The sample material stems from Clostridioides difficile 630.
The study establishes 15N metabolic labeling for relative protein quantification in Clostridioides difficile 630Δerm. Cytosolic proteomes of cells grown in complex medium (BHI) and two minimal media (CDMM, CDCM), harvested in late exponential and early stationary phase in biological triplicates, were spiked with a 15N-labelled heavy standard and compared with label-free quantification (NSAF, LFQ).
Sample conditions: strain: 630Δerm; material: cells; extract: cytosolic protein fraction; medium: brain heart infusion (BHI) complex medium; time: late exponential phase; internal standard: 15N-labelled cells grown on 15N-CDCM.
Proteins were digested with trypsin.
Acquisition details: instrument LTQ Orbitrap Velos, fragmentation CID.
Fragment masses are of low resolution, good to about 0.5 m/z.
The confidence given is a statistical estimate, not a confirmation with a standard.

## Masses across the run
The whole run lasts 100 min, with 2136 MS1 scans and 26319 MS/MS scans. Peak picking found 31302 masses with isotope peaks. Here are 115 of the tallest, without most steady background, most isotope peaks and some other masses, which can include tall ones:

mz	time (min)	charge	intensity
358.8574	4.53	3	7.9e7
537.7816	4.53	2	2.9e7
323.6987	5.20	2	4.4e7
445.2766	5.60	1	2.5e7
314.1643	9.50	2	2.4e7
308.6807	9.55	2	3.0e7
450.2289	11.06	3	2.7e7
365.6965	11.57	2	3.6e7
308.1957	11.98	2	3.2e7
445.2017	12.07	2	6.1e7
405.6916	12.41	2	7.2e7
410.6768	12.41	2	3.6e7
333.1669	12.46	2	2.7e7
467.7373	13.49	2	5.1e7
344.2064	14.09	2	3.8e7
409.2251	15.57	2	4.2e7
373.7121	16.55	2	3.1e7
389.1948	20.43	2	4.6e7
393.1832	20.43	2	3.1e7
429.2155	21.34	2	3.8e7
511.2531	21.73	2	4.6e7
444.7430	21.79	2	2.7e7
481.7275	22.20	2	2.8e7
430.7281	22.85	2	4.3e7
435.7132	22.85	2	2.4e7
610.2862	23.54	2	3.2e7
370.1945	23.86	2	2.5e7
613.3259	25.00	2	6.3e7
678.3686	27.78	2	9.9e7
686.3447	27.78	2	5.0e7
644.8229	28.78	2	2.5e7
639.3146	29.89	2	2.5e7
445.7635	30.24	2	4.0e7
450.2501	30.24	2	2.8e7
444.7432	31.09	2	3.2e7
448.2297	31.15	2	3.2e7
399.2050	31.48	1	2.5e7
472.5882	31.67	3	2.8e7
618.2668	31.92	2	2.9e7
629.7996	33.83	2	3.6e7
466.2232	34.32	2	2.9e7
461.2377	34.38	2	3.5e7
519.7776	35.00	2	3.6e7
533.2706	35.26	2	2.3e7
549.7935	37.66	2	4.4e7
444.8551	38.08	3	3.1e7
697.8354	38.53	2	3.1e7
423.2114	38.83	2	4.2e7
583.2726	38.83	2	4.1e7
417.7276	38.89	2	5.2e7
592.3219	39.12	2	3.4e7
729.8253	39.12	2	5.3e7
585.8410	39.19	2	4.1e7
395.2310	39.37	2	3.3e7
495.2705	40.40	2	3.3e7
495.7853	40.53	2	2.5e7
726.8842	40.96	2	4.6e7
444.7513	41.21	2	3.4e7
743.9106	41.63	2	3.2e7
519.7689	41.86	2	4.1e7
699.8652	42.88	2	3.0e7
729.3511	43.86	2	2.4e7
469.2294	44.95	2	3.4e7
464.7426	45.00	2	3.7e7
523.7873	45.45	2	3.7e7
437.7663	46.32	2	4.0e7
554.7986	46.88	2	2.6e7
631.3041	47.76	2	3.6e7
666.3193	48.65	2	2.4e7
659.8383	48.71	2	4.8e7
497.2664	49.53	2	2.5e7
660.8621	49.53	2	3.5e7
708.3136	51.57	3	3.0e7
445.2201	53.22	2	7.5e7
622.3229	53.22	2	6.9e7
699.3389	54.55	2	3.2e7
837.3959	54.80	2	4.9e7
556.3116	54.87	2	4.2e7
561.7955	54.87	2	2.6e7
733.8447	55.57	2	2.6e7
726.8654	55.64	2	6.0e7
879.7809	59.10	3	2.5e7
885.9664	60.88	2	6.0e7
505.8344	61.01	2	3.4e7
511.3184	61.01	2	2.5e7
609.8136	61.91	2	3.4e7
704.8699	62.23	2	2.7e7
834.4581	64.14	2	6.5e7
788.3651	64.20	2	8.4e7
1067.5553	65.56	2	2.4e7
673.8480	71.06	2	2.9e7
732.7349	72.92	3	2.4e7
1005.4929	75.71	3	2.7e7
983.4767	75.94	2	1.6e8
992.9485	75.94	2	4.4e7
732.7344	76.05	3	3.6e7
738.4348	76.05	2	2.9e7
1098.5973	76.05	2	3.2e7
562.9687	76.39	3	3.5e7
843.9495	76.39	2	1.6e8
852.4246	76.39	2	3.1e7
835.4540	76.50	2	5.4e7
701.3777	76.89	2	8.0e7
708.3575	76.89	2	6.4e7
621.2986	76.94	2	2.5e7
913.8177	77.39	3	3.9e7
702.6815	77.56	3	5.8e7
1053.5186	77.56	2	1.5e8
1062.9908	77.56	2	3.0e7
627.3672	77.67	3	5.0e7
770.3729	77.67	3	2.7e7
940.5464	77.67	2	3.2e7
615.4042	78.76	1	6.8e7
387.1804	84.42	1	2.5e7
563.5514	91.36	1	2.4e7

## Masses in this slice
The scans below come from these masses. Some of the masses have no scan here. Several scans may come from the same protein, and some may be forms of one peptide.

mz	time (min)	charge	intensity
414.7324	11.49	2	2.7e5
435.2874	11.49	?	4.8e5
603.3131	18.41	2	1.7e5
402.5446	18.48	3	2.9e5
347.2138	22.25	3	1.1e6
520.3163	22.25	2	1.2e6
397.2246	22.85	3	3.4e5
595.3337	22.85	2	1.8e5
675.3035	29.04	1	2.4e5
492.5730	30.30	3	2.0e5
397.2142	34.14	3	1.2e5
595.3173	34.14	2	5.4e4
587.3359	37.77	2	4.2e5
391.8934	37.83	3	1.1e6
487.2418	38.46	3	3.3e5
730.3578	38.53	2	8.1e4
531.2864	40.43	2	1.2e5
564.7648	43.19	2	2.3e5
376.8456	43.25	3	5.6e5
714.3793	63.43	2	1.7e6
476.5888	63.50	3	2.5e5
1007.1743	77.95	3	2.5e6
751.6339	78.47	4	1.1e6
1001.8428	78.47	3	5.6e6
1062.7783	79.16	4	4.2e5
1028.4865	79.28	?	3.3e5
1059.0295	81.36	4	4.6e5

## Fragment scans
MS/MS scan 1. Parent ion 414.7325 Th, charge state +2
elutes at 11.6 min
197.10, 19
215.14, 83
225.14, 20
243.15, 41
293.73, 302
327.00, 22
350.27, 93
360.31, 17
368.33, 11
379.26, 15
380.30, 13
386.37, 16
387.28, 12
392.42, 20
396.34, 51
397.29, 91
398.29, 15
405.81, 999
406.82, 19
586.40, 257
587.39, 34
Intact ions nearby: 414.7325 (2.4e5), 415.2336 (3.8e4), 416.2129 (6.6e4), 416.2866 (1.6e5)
Sequence: EIPEKGR
Probability correct: 90%
Source protein: Peptidase, M24 family (CD630_26130, Q182U6)
Ion assignments: 215.14 a2 or y2-NH3; 225.14 b2-H2O; 243.15 b2; 293.73 y5^2; 350.27 y6^2; 405.81 parent-H2O^2; 586.40 y5; 587.39 y5 isotope

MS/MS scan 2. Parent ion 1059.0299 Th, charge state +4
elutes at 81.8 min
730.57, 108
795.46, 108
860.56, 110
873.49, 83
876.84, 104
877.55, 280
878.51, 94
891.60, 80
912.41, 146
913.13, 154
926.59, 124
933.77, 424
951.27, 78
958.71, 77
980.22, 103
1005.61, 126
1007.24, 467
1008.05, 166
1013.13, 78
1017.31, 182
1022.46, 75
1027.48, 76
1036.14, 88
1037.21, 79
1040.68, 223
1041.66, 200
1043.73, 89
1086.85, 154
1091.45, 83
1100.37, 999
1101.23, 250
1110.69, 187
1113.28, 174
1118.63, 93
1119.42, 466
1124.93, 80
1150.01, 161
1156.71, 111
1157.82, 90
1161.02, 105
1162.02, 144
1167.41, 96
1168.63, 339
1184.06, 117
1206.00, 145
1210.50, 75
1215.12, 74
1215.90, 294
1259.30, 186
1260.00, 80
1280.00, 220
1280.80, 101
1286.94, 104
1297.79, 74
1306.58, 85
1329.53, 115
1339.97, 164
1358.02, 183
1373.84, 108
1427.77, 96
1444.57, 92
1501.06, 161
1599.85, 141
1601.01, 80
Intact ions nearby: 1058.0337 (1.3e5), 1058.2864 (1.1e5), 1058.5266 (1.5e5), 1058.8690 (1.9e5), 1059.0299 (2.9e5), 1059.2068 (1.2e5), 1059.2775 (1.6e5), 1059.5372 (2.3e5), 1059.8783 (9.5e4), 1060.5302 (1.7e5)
Sequence: LFINELFPVSEDLGVEMVWFNDTQN[+0.9840]PVEIITEHIDK as its M+1 isotope
Probability correct: 35%
Runners-up: LFINELFPVSEDLGVEMVWFN[+0.9840]DTQNPVEIITEHIDK as its M+1 isotope (20%); LFINELFPVSEDLGVEMVWFNDTQNPVEIITEHIDK as its M+2 isotope (20%); LFINELFPVSEDLGVEMVWFNDTQ[+0.9840]NPVEIITEHIDK as its M+1 isotope (10%)
A deamidated peptide is hard to tell from a heavier isotope of the unmodified one.
Source protein: Peptidase, M24 family (CD630_26130, Q182U6)
Ion assignments under the best match: 730.57 b6; 877.55 b7; 878.51 b7 isotope; 933.77 y16^2; 1017.31 b18^2; 1100.37 y18^2; 1119.42 y29^3; 1150.01 y19^2; 1168.63 y30^3; 1215.90 y20^2; 1280.00 y21^2; 1329.53 y22^2; 1358.02 y23^2; 1373.84 y35^3

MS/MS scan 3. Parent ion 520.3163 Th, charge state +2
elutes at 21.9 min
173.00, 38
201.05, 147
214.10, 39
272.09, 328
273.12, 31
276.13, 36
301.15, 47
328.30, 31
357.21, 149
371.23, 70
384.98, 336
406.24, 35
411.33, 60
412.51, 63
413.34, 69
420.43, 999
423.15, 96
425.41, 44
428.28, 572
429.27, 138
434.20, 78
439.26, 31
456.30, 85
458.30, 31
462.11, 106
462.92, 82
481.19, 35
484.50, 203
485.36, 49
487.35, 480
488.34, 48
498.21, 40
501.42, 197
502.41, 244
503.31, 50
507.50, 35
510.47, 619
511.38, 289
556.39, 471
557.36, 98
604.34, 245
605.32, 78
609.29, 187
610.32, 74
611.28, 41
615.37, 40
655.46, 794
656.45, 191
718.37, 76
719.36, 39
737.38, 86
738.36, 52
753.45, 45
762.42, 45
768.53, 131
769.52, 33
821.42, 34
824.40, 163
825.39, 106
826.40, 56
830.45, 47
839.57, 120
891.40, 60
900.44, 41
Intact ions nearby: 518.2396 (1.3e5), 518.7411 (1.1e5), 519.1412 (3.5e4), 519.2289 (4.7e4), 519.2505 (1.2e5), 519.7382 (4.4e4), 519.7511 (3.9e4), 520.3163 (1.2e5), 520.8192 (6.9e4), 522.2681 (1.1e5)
Sequence: AEAIVKPGVR
Probability correct: 99%
Source protein: Peptidase, M24 family (CD630_26130, Q182U6)
Ion assignments: 201.05 b2; 272.09 b3; 328.30 y6^2; 357.21 a4; 384.98 y7^2; 420.43 y8^2; 428.28 y4; 429.27 y4 isotope; 456.30 a5; 556.39 y5; 557.36 y5 isotope; 655.46 y6; 656.45 y6 isotope; 768.53 y7; 769.52 y7 isotope; 839.57 y8

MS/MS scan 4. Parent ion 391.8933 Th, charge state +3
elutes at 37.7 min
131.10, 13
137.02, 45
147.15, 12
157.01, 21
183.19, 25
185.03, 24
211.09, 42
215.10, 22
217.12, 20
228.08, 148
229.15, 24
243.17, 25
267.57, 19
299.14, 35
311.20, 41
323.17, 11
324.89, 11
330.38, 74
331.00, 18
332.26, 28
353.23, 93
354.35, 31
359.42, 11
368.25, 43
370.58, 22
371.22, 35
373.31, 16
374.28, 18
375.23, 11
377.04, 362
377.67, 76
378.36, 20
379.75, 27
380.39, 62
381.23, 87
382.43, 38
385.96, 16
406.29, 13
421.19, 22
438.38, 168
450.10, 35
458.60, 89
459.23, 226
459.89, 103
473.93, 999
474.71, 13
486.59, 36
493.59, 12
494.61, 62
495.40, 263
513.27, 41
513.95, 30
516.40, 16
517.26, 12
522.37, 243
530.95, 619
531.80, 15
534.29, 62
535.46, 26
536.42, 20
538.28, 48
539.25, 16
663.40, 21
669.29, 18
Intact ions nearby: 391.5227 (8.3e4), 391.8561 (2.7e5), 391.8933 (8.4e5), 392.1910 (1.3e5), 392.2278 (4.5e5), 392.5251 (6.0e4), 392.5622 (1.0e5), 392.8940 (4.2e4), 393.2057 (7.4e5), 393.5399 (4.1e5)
Sequence: LNAVLEQMKK
Probability correct: 99%
Source protein: Peptidase, M24 family (CD630_26130, Q182U6)
Ion assignments: 211.09 b2-NH3; 228.08 b2; 299.14 b3; 332.26 y5^2; 381.23 b4-NH3; 438.38 y7^2; 473.93 y8^2; 530.95 y9^2; 534.29 y4; 535.46 y4 isotope; 663.40 y5

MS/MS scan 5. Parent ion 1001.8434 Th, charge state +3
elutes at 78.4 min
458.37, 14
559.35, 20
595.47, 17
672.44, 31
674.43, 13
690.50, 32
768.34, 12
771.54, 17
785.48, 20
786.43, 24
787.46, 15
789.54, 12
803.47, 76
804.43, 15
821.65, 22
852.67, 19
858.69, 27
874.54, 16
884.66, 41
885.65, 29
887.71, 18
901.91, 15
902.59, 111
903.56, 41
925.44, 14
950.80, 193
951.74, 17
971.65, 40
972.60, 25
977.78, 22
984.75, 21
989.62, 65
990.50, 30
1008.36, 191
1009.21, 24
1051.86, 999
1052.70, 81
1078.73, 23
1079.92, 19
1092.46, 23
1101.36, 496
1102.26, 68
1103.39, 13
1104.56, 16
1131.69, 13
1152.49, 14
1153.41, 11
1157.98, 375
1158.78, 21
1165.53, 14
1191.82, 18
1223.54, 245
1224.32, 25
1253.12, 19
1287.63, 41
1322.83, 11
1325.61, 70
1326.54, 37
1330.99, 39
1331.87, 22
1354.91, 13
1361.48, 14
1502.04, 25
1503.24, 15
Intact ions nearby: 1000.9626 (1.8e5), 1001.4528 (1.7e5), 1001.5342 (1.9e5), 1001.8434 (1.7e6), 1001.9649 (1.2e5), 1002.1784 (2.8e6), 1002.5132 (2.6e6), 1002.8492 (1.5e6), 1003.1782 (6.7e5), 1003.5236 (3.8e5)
Sequence: DDISQMLVSDPTSIFYLTGVLIHPGER
Probability correct: 99%
Source protein: Peptidase, M24 family (CD630_26130, Q182U6)
Ion assignments: 672.44 b6-H2O; 786.43 b7-NH3; 787.46 b7-NH3 isotope; 803.47 b7; 804.43 b7 isotope; 821.65 y7; 902.59 b8; 903.56 b8 isotope; 950.80 y17^2; 971.65 b9-H2O; 977.78 y9; 989.62 b9; 990.50 b9 isotope; 1008.36 y18^2; 1051.86 y19^2; 1078.73 y10; 1079.92 y10 isotope; 1101.36 y20^2; 1157.98 y21^2; 1223.54 y22^2; 1330.99 y24^2; 1502.04 y13; 1503.24 y13 isotope

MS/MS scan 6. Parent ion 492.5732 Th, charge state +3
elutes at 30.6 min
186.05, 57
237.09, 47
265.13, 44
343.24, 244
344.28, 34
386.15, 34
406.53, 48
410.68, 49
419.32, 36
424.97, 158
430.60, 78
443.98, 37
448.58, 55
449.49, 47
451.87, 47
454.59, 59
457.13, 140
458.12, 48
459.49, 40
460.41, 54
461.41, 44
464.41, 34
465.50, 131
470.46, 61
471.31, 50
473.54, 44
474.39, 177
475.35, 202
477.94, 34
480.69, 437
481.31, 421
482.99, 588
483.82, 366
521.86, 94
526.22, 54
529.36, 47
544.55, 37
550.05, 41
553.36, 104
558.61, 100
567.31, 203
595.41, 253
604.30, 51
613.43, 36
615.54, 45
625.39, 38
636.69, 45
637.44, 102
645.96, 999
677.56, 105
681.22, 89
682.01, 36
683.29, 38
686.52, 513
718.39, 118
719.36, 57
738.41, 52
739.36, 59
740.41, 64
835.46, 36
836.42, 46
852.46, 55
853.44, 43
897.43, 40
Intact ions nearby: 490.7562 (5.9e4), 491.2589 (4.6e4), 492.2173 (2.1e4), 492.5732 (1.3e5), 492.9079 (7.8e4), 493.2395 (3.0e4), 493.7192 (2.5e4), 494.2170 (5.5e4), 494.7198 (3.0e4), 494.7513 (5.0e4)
Sequence: NATM[+15.9949]GVDKNWPAR
Probability correct: 99%
Source protein: Peptidase, M24 family (CD630_26130, Q182U6)
Ion assignments: 186.05 b2; 343.24 y3; 443.98 y7^2; 465.50 b9-H2O^2; 474.39 b9^2; 521.86 y9^2; 529.36 y4; 558.61 b10-H2O^2 or b10-NH3^2; 567.31 b10^2; 595.41 y10^2; 645.96 y11^2; 681.22 y12^2

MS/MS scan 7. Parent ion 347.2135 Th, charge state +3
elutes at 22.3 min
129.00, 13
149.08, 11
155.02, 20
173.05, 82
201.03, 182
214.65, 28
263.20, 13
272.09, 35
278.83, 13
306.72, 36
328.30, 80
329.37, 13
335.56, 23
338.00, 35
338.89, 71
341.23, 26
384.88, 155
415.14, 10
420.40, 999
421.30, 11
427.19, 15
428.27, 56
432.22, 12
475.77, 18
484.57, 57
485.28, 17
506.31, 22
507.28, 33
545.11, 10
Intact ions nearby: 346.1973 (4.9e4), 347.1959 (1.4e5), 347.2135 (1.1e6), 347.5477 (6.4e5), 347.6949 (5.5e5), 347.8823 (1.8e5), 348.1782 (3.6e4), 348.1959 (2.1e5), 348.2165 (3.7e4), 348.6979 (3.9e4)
The same neutral mass as scan 3, at another charge and at about the same time. The peaks in common include scan 3's b2, b3, y4, y6^2, y7^2 and y8^2.
Sequence: AEAIVKPGVR
Probability correct: 99%
Source protein: Peptidase, M24 family (CD630_26130, Q182U6)
Ion assignments: 173.05 a2; 201.03 b2; 214.65 y4^2; 272.09 b3; 306.72 b6^2; 328.30 y6^2; 341.23 parent-H2O^3; 384.88 y7^2; 420.40 y8^2; 428.27 y4

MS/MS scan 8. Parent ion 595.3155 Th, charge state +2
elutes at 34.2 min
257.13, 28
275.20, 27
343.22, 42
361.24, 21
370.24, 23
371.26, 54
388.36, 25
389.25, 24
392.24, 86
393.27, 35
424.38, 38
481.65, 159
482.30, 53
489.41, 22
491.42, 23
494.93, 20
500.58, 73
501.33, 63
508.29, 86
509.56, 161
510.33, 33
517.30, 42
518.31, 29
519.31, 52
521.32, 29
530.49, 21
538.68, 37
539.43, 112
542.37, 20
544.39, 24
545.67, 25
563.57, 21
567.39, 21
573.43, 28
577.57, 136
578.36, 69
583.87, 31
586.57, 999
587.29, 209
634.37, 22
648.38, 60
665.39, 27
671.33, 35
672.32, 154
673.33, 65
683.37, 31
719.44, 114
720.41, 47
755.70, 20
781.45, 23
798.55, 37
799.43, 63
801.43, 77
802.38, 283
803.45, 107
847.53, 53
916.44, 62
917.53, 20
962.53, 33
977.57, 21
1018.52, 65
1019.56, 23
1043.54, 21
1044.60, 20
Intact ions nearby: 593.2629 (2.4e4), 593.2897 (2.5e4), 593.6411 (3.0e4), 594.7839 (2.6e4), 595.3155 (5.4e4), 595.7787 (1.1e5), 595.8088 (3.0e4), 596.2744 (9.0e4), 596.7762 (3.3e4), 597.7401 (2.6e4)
Sequence: LNDKAMEQLK
Probability correct: 99%
Source protein: Peptidase, M24 family (CD630_26130, Q182U6)
Ion assignments: 343.22 b3; 370.24 y3-H2O; 371.26 y3-NH3; 388.36 y3; 481.65 y8^2; 517.30 y4; 542.37 b5; 586.57 parent-H2O^2; 587.29 parent-NH3^2; 648.38 y5; 719.44 y6; 720.41 y6 isotope; 802.38 b7; 803.45 b7 isotope; 847.53 y7; 962.53 y8; 1043.54 b9

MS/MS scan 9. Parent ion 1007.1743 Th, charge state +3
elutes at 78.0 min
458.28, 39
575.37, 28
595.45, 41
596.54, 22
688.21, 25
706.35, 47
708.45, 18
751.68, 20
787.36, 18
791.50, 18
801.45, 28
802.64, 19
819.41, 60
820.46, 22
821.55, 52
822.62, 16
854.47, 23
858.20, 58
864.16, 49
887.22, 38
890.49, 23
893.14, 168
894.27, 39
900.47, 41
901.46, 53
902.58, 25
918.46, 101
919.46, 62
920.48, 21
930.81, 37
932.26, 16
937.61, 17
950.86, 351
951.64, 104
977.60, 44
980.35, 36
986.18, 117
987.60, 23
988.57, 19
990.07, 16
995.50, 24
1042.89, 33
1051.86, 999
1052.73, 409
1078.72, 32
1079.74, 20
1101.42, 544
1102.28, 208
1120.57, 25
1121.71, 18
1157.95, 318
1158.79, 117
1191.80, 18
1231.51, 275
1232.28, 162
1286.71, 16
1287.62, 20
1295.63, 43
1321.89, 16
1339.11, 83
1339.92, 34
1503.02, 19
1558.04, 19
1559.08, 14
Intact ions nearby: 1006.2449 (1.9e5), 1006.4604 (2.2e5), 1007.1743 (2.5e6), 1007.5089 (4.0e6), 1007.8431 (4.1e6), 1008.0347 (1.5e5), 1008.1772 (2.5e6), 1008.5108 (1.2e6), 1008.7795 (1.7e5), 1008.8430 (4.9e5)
Compared with scan 5, this peptide measures about 15.99 Da heavier. Shared peaks include scan 5's y7, y9, y10, y17^2, y19^2, y20^2 and y21^2. Shifted by that mass, divided by the ion's charge: that scan's b7 to 819.41, b8 to 918.46, y22^2 to 1231.51, y24^2 to 1339.11.
Sequence: DDISQM[+15.9949]LVSDPTSIFYLTGVLIHPGER
Probability correct: 99%
Source protein: Peptidase, M24 family (CD630_26130, Q182U6)
Ion assignments: 458.28 y4; 595.45 y5; 706.35 b6; 708.45 y6; 801.45 b7-H2O; 802.64 b7-H2O isotope; 819.41 b7; 820.46 b7 isotope; 821.55 y7; 822.62 y7 isotope; 890.49 a8; 893.14 y24^3 or y16-H2O^2; 900.47 b8-H2O; 901.46 b8-NH3; 918.46 b8; 919.46 b8 isotope; 950.86 y17^2; 977.60 y9; 1051.86 y19^2; 1078.72 y10; 1079.74 y10 isotope; 1101.42 y20^2; 1120.57 b10; 1121.71 b10 isotope; 1157.95 y21^2; 1231.51 y22^2; 1339.11 y24^2

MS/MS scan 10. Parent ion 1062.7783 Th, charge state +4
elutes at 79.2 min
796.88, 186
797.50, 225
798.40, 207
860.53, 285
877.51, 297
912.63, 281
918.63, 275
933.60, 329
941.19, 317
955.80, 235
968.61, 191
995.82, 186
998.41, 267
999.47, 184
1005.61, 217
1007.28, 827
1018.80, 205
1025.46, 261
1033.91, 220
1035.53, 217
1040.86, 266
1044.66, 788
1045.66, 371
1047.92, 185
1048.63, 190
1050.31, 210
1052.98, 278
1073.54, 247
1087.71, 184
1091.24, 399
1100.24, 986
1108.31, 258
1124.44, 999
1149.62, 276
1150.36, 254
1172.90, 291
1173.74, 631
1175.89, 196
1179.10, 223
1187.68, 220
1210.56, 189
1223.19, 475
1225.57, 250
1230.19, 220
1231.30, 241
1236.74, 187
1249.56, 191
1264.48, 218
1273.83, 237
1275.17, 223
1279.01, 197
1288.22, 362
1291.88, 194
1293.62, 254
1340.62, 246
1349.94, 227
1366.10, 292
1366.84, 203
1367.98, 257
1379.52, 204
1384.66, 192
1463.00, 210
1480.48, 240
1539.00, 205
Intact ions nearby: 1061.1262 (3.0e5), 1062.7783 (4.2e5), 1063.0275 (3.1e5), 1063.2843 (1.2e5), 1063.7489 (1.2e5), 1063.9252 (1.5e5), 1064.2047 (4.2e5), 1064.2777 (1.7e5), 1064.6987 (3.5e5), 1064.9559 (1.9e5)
Sequence: LFINELFPVSEDLGVEM[+15.9949]VWFNDTQNPVEIITEHIDK as its M+1 isotope
Probability correct: 80%
Source protein: Peptidase, M24 family (CD630_26130, Q182U6), if the peptide is right
Ion assignments: 877.51 b7; 933.60 y16^2; 968.61 y8; 1007.28 y17^2; 1073.54 b9; 1100.24 y18^2; 1124.44 y29^3; 1149.62 y19^2; 1223.19 y20^2; 1293.62 y11

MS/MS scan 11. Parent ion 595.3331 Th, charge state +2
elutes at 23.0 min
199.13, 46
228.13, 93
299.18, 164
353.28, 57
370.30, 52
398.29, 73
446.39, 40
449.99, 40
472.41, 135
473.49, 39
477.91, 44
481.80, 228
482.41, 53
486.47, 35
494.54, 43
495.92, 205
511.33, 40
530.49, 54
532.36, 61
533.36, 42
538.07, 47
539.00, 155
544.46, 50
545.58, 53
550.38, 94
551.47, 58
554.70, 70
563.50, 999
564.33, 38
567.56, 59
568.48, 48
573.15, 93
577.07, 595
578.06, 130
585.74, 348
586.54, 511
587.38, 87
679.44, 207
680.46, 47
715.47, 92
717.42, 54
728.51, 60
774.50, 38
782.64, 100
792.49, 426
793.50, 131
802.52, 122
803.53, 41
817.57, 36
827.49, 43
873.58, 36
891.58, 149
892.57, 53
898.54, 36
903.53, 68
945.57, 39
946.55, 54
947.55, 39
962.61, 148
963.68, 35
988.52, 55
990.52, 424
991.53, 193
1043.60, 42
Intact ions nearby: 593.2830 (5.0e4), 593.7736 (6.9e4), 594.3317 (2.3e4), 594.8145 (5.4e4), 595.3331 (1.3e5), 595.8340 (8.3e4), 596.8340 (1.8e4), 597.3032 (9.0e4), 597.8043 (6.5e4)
Compared with scan 4, the neutral mass is about 15.99 Da heavier. Shared peaks include scan 4's b2 and b3. Moved by the same mass, divided by the ion's charge: that scan's y4 to 550.38, y5 to 679.44, y7^2 to 446.39, y8^2 to 481.80, y9^2 to 539.00.
Sequence: LNAVLEQM[+15.9949]KK
Probability correct: 99%
Source protein: Peptidase, M24 family (CD630_26130, Q182U6)
Ion assignments: 228.13 b2; 299.18 b3; 370.30 a4; 398.29 b4; 446.39 y7^2; 481.80 y8^2; 511.33 b5; 532.36 y4-H2O; 539.00 y9^2; 550.38 y4; 586.54 parent-H2O^2; 679.44 y5; 680.46 y5 isotope; 774.50 y6-H2O; 792.49 y6; 793.50 y6 isotope; 873.58 y7-H2O; 891.58 y7; 892.57 y7 isotope; 898.54 b8-NH3; 945.57 y8-NH3; 962.61 y8; 963.68 y8 isotope; 1043.60 b9

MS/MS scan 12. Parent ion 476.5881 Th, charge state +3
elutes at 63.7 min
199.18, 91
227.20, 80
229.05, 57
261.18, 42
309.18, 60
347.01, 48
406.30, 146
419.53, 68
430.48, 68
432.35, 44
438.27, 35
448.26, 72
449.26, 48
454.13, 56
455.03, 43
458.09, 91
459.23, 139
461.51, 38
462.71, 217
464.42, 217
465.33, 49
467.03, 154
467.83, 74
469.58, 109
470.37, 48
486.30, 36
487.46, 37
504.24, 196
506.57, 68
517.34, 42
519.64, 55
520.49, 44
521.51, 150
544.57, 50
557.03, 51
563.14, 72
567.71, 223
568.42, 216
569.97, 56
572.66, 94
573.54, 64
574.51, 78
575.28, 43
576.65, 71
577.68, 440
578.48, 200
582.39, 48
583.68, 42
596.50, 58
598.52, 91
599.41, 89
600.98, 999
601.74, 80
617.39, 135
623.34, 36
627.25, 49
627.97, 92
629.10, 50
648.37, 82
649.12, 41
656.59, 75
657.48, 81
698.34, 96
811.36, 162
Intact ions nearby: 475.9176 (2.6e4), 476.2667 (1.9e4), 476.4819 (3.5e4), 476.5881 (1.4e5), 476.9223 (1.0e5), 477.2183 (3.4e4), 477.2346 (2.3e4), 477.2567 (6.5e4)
Sequence: FVNSSYIIDTLR
Probability correct: 90%
Source protein: Peptidase, M24 family (CD630_26130, Q182U6)
Ion assignments: 406.30 b7^2; 448.26 b4; 462.71 b8^2; 486.30 y4-H2O; 504.24 y4; 617.39 y5; 698.34 b6; 811.36 b7

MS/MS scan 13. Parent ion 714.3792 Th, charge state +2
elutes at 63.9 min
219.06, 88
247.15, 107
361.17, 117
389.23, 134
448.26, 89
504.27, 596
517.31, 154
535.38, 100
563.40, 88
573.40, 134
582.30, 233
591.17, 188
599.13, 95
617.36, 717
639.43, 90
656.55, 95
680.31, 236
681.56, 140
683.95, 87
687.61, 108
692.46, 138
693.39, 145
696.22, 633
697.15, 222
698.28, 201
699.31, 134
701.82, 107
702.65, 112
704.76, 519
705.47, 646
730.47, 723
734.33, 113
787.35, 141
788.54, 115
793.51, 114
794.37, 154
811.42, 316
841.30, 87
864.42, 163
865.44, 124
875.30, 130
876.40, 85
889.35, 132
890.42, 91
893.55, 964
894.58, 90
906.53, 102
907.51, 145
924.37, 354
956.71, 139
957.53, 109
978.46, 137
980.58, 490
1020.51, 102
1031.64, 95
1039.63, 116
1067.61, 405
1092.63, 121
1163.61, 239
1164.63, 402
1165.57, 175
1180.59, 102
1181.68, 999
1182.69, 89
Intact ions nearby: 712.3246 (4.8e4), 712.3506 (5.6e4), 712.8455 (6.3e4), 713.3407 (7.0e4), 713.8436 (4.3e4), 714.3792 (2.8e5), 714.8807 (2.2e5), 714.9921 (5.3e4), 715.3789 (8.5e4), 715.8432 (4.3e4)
The same neutral mass as scan 12, in a different charge state and at about the same time. Shared peaks include scan 12's b4, b7, y4 and y5.
Sequence: FVNSSYIIDTLR
Probability correct: 99%
Source protein: Peptidase, M24 family (CD630_26130, Q182U6)
Ion assignments: 247.15 b2; 361.17 b3; 389.23 y3; 448.26 b4; 504.27 y4; 517.31 b5-H2O; 535.38 b5; 617.36 y5; 680.31 b6-H2O; 705.47 parent-H2O^2; 730.47 y6; 793.51 b7-H2O; 794.37 b7-NH3; 811.42 b7; 893.55 y7; 894.58 y7 isotope; 906.53 b8-H2O; 907.51 b8-NH3; 924.37 b8; 980.58 y8; 1039.63 b9; 1067.61 y9; 1163.61 y10-H2O; 1164.63 y10-NH3; 1165.57 y10-NH3 isotope; 1181.68 y10; 1182.69 y10 isotope

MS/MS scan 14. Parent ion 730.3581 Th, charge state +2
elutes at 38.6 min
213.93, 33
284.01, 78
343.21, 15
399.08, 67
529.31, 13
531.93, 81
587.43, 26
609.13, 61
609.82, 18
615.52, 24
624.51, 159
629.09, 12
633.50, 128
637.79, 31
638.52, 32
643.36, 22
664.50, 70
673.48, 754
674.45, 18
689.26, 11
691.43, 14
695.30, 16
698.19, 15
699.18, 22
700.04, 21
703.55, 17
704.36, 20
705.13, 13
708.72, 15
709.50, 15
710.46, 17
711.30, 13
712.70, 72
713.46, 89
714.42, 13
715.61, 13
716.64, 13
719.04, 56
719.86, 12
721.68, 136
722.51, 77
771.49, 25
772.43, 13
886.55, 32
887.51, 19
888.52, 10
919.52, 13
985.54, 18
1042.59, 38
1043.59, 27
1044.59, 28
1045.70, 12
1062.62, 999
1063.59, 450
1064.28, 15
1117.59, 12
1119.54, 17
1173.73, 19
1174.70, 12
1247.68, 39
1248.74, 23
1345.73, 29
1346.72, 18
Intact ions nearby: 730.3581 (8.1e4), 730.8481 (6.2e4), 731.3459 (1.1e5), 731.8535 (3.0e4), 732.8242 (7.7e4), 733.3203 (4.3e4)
Compared with scan 6, the neutral mass is about 16.00 Da lighter. Moved by the same mass, divided by the ion's charge: that scan's y10^2 to 587.43, y11^2 to 637.79, y12^2 to 673.48.
Sequence: NATMGVDKNWPAR
Probability correct: 99%
Source protein: Peptidase, M24 family (CD630_26130, Q182U6)
Ion assignments: 587.43 y10^2; 637.79 y11^2; 643.36 y5; 664.50 y12-H2O^2; 673.48 y12^2; 721.68 parent-H2O^2; 771.49 y6; 772.43 y6 isotope; 886.55 y7; 887.51 y7 isotope; 1042.59 y9; 1043.59 y9 isotope; 1345.73 y12; 1346.72 y12 isotope

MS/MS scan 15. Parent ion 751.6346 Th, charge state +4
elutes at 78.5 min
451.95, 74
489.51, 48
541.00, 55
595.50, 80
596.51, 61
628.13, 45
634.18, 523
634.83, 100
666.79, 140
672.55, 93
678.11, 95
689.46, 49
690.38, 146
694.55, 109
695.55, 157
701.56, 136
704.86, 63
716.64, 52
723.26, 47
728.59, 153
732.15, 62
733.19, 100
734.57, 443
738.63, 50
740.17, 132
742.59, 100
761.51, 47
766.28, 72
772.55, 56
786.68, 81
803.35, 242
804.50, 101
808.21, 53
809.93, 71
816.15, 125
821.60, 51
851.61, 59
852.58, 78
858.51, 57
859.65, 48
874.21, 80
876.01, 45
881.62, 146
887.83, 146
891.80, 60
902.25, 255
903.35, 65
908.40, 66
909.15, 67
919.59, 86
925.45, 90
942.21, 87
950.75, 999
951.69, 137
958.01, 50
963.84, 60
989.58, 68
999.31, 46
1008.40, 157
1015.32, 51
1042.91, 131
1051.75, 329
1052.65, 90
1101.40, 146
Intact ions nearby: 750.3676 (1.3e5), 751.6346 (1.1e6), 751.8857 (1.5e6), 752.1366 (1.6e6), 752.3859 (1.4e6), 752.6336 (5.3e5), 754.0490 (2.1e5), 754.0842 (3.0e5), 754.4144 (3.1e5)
Same neutral mass as scan 5, in a different charge state and at about the same time. The peaks in common include scan 5's b7, b9, y7, y17^2, y18^2, y19^2 and y20^2.
Sequence: DDISQMLVSDPTSIFYLTGVLIHPGER
Probability correct: 99%
Source protein: Peptidase, M24 family (CD630_26130, Q182U6)
Ion assignments: 595.50 y5; 634.18 y17^3; 672.55 y18^3; 678.11 y12^2; 690.38 b6 or y6-H2O; 695.55 b13^2; 701.56 y19^3; 734.57 y20^3; 803.35 b7; 804.50 b7 isotope; 808.21 y14^2; 821.60 y7; 851.61 y15^2; 902.25 y16^2 or b8; 925.45 y25^3; 950.75 y17^2; 989.58 b9; 1008.40 y18^2; 1051.75 y19^2; 1101.40 y20^2

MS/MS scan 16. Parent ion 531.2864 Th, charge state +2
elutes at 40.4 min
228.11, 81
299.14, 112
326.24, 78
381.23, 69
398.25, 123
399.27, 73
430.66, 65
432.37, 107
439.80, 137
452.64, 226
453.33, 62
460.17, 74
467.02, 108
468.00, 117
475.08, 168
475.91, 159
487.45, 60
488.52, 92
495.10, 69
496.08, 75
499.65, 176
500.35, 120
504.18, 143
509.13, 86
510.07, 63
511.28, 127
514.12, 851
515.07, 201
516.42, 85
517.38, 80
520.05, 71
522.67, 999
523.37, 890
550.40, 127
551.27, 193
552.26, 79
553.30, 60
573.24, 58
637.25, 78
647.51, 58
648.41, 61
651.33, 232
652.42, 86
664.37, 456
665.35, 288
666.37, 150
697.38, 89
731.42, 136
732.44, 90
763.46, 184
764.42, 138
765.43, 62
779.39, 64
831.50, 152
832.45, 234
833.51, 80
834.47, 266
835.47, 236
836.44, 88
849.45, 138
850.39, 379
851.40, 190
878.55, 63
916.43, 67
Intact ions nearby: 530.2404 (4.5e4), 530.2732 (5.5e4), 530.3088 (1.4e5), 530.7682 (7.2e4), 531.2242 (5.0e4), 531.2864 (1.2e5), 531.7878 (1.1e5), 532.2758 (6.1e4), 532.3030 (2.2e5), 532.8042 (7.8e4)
Compared with scan 11, this peptide measures about 128.09 Da lighter. Recurring here: that scan's b2, b3, b4 and b5. Moved by the same mass: scan 11's y5 to 551.27 (y4 here), y6 to 664.37 (y5 here), y7 to 763.46 (y6 here), y8 to 834.47 (y7 here).
Sequence: LNAVLEQM[+15.9949]K
Probability correct: 98%
Source protein: Peptidase, M24 family (CD630_26130, Q182U6)
Ion assignments: 228.11 b2; 299.14 b3; 381.23 b4-NH3; 398.25 b4; 511.28 b5; 522.67 parent-H2O^2; 551.27 y4; 552.26 y4 isotope; 664.37 y5; 763.46 y6; 834.47 y7

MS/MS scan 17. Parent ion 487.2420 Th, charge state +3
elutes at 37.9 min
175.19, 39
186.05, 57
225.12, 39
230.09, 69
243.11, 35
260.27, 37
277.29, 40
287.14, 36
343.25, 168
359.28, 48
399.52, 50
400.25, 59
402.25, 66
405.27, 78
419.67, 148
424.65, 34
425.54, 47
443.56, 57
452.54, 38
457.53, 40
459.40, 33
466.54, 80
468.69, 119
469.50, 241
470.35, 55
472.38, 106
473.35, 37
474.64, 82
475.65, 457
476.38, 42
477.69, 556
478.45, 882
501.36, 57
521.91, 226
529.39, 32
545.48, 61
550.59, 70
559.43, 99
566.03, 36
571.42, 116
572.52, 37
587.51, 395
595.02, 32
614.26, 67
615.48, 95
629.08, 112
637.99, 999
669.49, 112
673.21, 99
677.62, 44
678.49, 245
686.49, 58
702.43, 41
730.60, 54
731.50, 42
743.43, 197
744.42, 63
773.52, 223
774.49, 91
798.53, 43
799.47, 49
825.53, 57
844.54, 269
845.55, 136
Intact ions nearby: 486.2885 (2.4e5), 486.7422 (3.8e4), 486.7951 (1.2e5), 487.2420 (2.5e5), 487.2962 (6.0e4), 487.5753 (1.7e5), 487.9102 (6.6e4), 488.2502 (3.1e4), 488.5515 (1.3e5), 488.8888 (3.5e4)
The same neutral mass as scan 14, at another charge. Recurring here: that scan's y10^2, y11^2 and y12^2.
Sequence: NATMGVDKNWPAR
Probability correct: 99%
Source protein: Peptidase, M24 family (CD630_26130, Q182U6)
Ion assignments: 175.19 y1; 186.05 b2; 287.14 b3; 343.25 y3; 521.91 y9^2; 529.39 y4; 559.43 b10^2; 587.51 y10^2; 637.99 y11^2; 673.21 y12^2

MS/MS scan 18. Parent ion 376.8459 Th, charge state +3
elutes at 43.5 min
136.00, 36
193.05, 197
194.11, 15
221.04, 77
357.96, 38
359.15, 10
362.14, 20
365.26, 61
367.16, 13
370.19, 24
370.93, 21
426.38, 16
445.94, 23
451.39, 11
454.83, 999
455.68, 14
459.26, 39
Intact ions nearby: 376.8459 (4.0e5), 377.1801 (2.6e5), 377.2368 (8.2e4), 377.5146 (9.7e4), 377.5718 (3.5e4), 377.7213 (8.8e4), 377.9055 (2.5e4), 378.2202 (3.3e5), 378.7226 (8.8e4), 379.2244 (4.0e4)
Sequence: GYGQYFTHR
Probability correct: 90%
Source protein: Peptidase, M24 family (CD630_26130, Q182U6)
Ion assignments: 136.00 Imm-Y; 193.05 a2; 221.04 b2; 357.96 y8^3; 362.14 y5^2; 370.93 parent-H2O^3; 454.83 y7^2

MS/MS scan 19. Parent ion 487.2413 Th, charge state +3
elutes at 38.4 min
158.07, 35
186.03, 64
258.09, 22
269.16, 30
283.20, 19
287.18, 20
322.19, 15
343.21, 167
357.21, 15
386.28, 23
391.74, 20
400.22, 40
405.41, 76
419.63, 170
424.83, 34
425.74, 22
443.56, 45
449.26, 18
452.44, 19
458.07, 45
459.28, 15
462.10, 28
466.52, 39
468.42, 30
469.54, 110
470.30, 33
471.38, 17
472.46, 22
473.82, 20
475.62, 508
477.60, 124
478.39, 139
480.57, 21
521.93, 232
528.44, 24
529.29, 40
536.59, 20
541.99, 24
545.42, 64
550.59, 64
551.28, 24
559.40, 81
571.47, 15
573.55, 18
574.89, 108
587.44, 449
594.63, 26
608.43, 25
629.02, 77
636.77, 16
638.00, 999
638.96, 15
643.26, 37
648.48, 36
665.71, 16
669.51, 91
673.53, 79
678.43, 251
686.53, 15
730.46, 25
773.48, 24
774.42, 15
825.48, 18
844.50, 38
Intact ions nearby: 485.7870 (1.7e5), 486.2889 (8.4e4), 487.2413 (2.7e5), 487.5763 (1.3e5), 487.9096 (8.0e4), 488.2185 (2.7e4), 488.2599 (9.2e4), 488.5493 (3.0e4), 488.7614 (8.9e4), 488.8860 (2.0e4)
Same neutral mass as scan 14, at another charge and at about the same time. Shared peaks include scan 14's y10^2, y11^2 and y12^2.
Sequence: NATMGVDKNWPAR
Probability correct: 99%
Source protein: Peptidase, M24 family (CD630_26130, Q182U6)
Ion assignments: 186.03 b2; 269.16 b3-H2O; 343.21 y3; 521.93 y9^2; 529.29 y4; 559.40 b10^2; 587.44 y10^2; 638.00 y11^2; 673.53 y12^2

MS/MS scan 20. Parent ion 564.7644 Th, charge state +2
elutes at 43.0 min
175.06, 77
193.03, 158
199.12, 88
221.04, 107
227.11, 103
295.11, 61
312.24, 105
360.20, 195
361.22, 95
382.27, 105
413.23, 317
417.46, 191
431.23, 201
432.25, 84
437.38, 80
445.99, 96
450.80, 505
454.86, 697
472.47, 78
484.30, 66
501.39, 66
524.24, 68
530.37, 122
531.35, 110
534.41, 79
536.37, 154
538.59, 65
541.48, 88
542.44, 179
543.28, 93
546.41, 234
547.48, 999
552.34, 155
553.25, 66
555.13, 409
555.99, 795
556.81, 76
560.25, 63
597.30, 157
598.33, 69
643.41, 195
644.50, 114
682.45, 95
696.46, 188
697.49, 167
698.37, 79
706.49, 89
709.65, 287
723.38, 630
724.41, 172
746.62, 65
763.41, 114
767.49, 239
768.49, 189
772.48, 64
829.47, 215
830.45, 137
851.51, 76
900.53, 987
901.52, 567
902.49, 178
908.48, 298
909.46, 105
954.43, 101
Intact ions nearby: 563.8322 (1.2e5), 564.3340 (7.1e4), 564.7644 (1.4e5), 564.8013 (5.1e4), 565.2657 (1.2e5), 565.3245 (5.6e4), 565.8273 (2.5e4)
Sequence: GYGQYFTHR
Probability correct: 99%
Source protein: Peptidase, M24 family (CD630_26130, Q182U6)
Ion assignments: 175.06 y1; 193.03 a2; 221.04 b2; 295.11 y2-NH3; 312.24 y2; 413.23 y3; 454.86 y7^2; 536.37 y8^2; 555.99 parent-H2O^2; 560.25 y4; 723.38 y5; 724.41 y5 isotope; 851.51 y6; 908.48 y7; 909.46 y7 isotope; 954.43 b8

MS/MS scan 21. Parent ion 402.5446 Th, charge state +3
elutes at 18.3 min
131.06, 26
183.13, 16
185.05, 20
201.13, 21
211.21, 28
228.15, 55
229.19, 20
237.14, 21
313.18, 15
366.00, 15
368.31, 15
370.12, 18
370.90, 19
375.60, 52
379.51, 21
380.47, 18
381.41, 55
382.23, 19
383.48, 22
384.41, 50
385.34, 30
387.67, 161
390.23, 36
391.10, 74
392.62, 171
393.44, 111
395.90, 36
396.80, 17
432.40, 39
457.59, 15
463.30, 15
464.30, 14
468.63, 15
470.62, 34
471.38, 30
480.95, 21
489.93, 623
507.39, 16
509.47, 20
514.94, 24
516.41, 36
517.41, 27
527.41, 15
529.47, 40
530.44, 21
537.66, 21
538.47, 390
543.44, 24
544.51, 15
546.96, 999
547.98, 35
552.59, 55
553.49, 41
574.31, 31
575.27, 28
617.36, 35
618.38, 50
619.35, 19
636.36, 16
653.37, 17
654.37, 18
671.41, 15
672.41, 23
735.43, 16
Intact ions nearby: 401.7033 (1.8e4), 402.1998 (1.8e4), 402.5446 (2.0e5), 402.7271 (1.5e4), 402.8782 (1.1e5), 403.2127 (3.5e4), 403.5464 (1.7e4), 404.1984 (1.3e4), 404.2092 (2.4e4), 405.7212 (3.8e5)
Sequence: LNDKAM[+15.9949]EQLK
Probability correct: 99%
Source protein: Peptidase, M24 family (CD630_26130, Q182U6)
Ion assignments: 228.15 b2; 432.40 y7^2; 489.93 y8^2; 546.96 y9^2

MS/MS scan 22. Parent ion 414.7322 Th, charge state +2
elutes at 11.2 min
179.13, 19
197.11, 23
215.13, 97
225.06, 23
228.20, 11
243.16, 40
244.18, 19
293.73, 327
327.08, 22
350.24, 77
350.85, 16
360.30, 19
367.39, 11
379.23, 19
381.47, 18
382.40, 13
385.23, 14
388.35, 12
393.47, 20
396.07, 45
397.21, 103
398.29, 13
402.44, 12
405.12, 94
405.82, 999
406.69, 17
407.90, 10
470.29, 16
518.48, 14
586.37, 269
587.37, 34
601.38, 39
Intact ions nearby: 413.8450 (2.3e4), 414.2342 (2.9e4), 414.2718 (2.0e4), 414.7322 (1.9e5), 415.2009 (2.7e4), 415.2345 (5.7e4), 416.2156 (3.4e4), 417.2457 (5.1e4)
The same precursor as scan 1 and at about the same time. The peaks in common include that scan's b2, y5, y5^2 and y6^2.
Sequence: EIPEKGR
Probability correct: 90%
Source protein: Peptidase, M24 family (CD630_26130, Q182U6)
Ion assignments: 215.13 a2 or y2-NH3; 225.06 b2-H2O; 243.16 b2; 293.73 y5^2; 350.24 y6^2; 405.82 parent-H2O^2; 586.37 y5; 587.37 y5 isotope

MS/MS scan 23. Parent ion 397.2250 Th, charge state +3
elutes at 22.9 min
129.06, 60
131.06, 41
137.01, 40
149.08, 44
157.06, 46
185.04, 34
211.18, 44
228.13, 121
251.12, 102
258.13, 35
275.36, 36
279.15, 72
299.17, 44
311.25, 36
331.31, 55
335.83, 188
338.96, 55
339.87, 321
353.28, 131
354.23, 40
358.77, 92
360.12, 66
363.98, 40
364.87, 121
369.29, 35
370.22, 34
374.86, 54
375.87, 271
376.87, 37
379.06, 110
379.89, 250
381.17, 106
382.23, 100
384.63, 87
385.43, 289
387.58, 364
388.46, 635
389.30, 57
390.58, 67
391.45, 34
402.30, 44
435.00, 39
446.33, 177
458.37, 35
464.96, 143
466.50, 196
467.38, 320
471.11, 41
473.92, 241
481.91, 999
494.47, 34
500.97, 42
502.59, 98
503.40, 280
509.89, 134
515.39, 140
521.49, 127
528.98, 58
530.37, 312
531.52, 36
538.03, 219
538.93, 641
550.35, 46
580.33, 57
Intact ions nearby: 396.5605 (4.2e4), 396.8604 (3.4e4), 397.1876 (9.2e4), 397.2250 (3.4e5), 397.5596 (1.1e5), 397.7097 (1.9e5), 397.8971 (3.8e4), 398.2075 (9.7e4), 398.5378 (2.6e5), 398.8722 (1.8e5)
Same neutral mass as scan 11, at another charge and at about the same time. Recurring here: that scan's b2, b3, y4, y7^2, y8^2 and y9^2.
Sequence: LNAVLEQM[+15.9949]KK
Probability correct: 99%
Source protein: Peptidase, M24 family (CD630_26130, Q182U6)
Ion assignments: 228.13 b2; 299.17 b3; 375.87 b7-H2O^2; 381.17 b4-NH3; 384.63 b7^2; 446.33 y7^2; 481.91 y8^2; 538.93 y9^2; 550.35 y4

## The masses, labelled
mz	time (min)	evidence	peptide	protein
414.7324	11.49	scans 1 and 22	EIPEKGR	Peptidase, M24 family (Q182U6)
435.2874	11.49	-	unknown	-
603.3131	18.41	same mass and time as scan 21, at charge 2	LNDKAM[+15.9949]EQLK	Peptidase, M24 family (Q182U6)
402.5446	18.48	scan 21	LNDKAM[+15.9949]EQLK	Peptidase, M24 family (Q182U6)
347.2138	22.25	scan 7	AEAIVKPGVR	Peptidase, M24 family (Q182U6)
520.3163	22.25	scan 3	AEAIVKPGVR	Peptidase, M24 family (Q182U6)
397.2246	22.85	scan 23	LNAVLEQM[+15.9949]KK	Peptidase, M24 family (Q182U6)
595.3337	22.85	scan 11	LNAVLEQM[+15.9949]KK	Peptidase, M24 family (Q182U6)
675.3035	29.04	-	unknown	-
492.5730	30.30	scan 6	NATM[+15.9949]GVDKNWPAR	Peptidase, M24 family (Q182U6)
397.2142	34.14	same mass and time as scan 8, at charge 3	LNDKAMEQLK	Peptidase, M24 family (Q182U6)
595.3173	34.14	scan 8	LNDKAMEQLK	Peptidase, M24 family (Q182U6)
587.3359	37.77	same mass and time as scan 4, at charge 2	LNAVLEQMKK	Peptidase, M24 family (Q182U6)
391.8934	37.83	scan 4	LNAVLEQMKK	Peptidase, M24 family (Q182U6)
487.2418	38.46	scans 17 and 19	NATMGVDKNWPAR	Peptidase, M24 family (Q182U6)
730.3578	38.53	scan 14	NATMGVDKNWPAR	Peptidase, M24 family (Q182U6)
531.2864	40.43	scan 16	LNAVLEQM[+15.9949]K	Peptidase, M24 family (Q182U6)
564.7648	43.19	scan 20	GYGQYFTHR	Peptidase, M24 family (Q182U6)
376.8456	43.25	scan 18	GYGQYFTHR	Peptidase, M24 family (Q182U6)
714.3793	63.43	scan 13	FVNSSYIIDTLR	Peptidase, M24 family (Q182U6)
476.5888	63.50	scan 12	FVNSSYIIDTLR	Peptidase, M24 family (Q182U6)
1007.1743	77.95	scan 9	DDISQM[+15.9949]LVSDPTSIFYLTGVLIHPGER	Peptidase, M24 family (Q182U6)
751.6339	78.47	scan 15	DDISQMLVSDPTSIFYLTGVLIHPGER	Peptidase, M24 family (Q182U6)
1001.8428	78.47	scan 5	DDISQMLVSDPTSIFYLTGVLIHPGER	Peptidase, M24 family (Q182U6)
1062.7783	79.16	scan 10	LFINELFPVSEDLGVEM[+15.9949]VWFNDTQNPVEIITEHIDK as its M+1 isotope (uncertain)	Peptidase, M24 family (Q182U6), if the peptide is right
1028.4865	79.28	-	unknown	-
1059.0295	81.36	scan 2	LFINELFPVSEDLGVEMVWFNDTQN[+0.9840]PVEIITEHIDK as its M+1 isotope (uncertain)	Peptidase, M24 family (Q182U6)

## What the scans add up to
- Scans 1, 2, 3, 4, 5, 6, 7, 8, 9, 11, 12, 13, 14, 15, 16, 17, 18, 19, 20, 21, 22 and 23: 10 peptides of Peptidase, M24 family (CD630_26130, Q182U6). These scans cover residues 6-42, 56-104, 118-129, 146-155, 236-242, 255-264 and 280-288 of its 358 residues. Scan 10 may belong here too.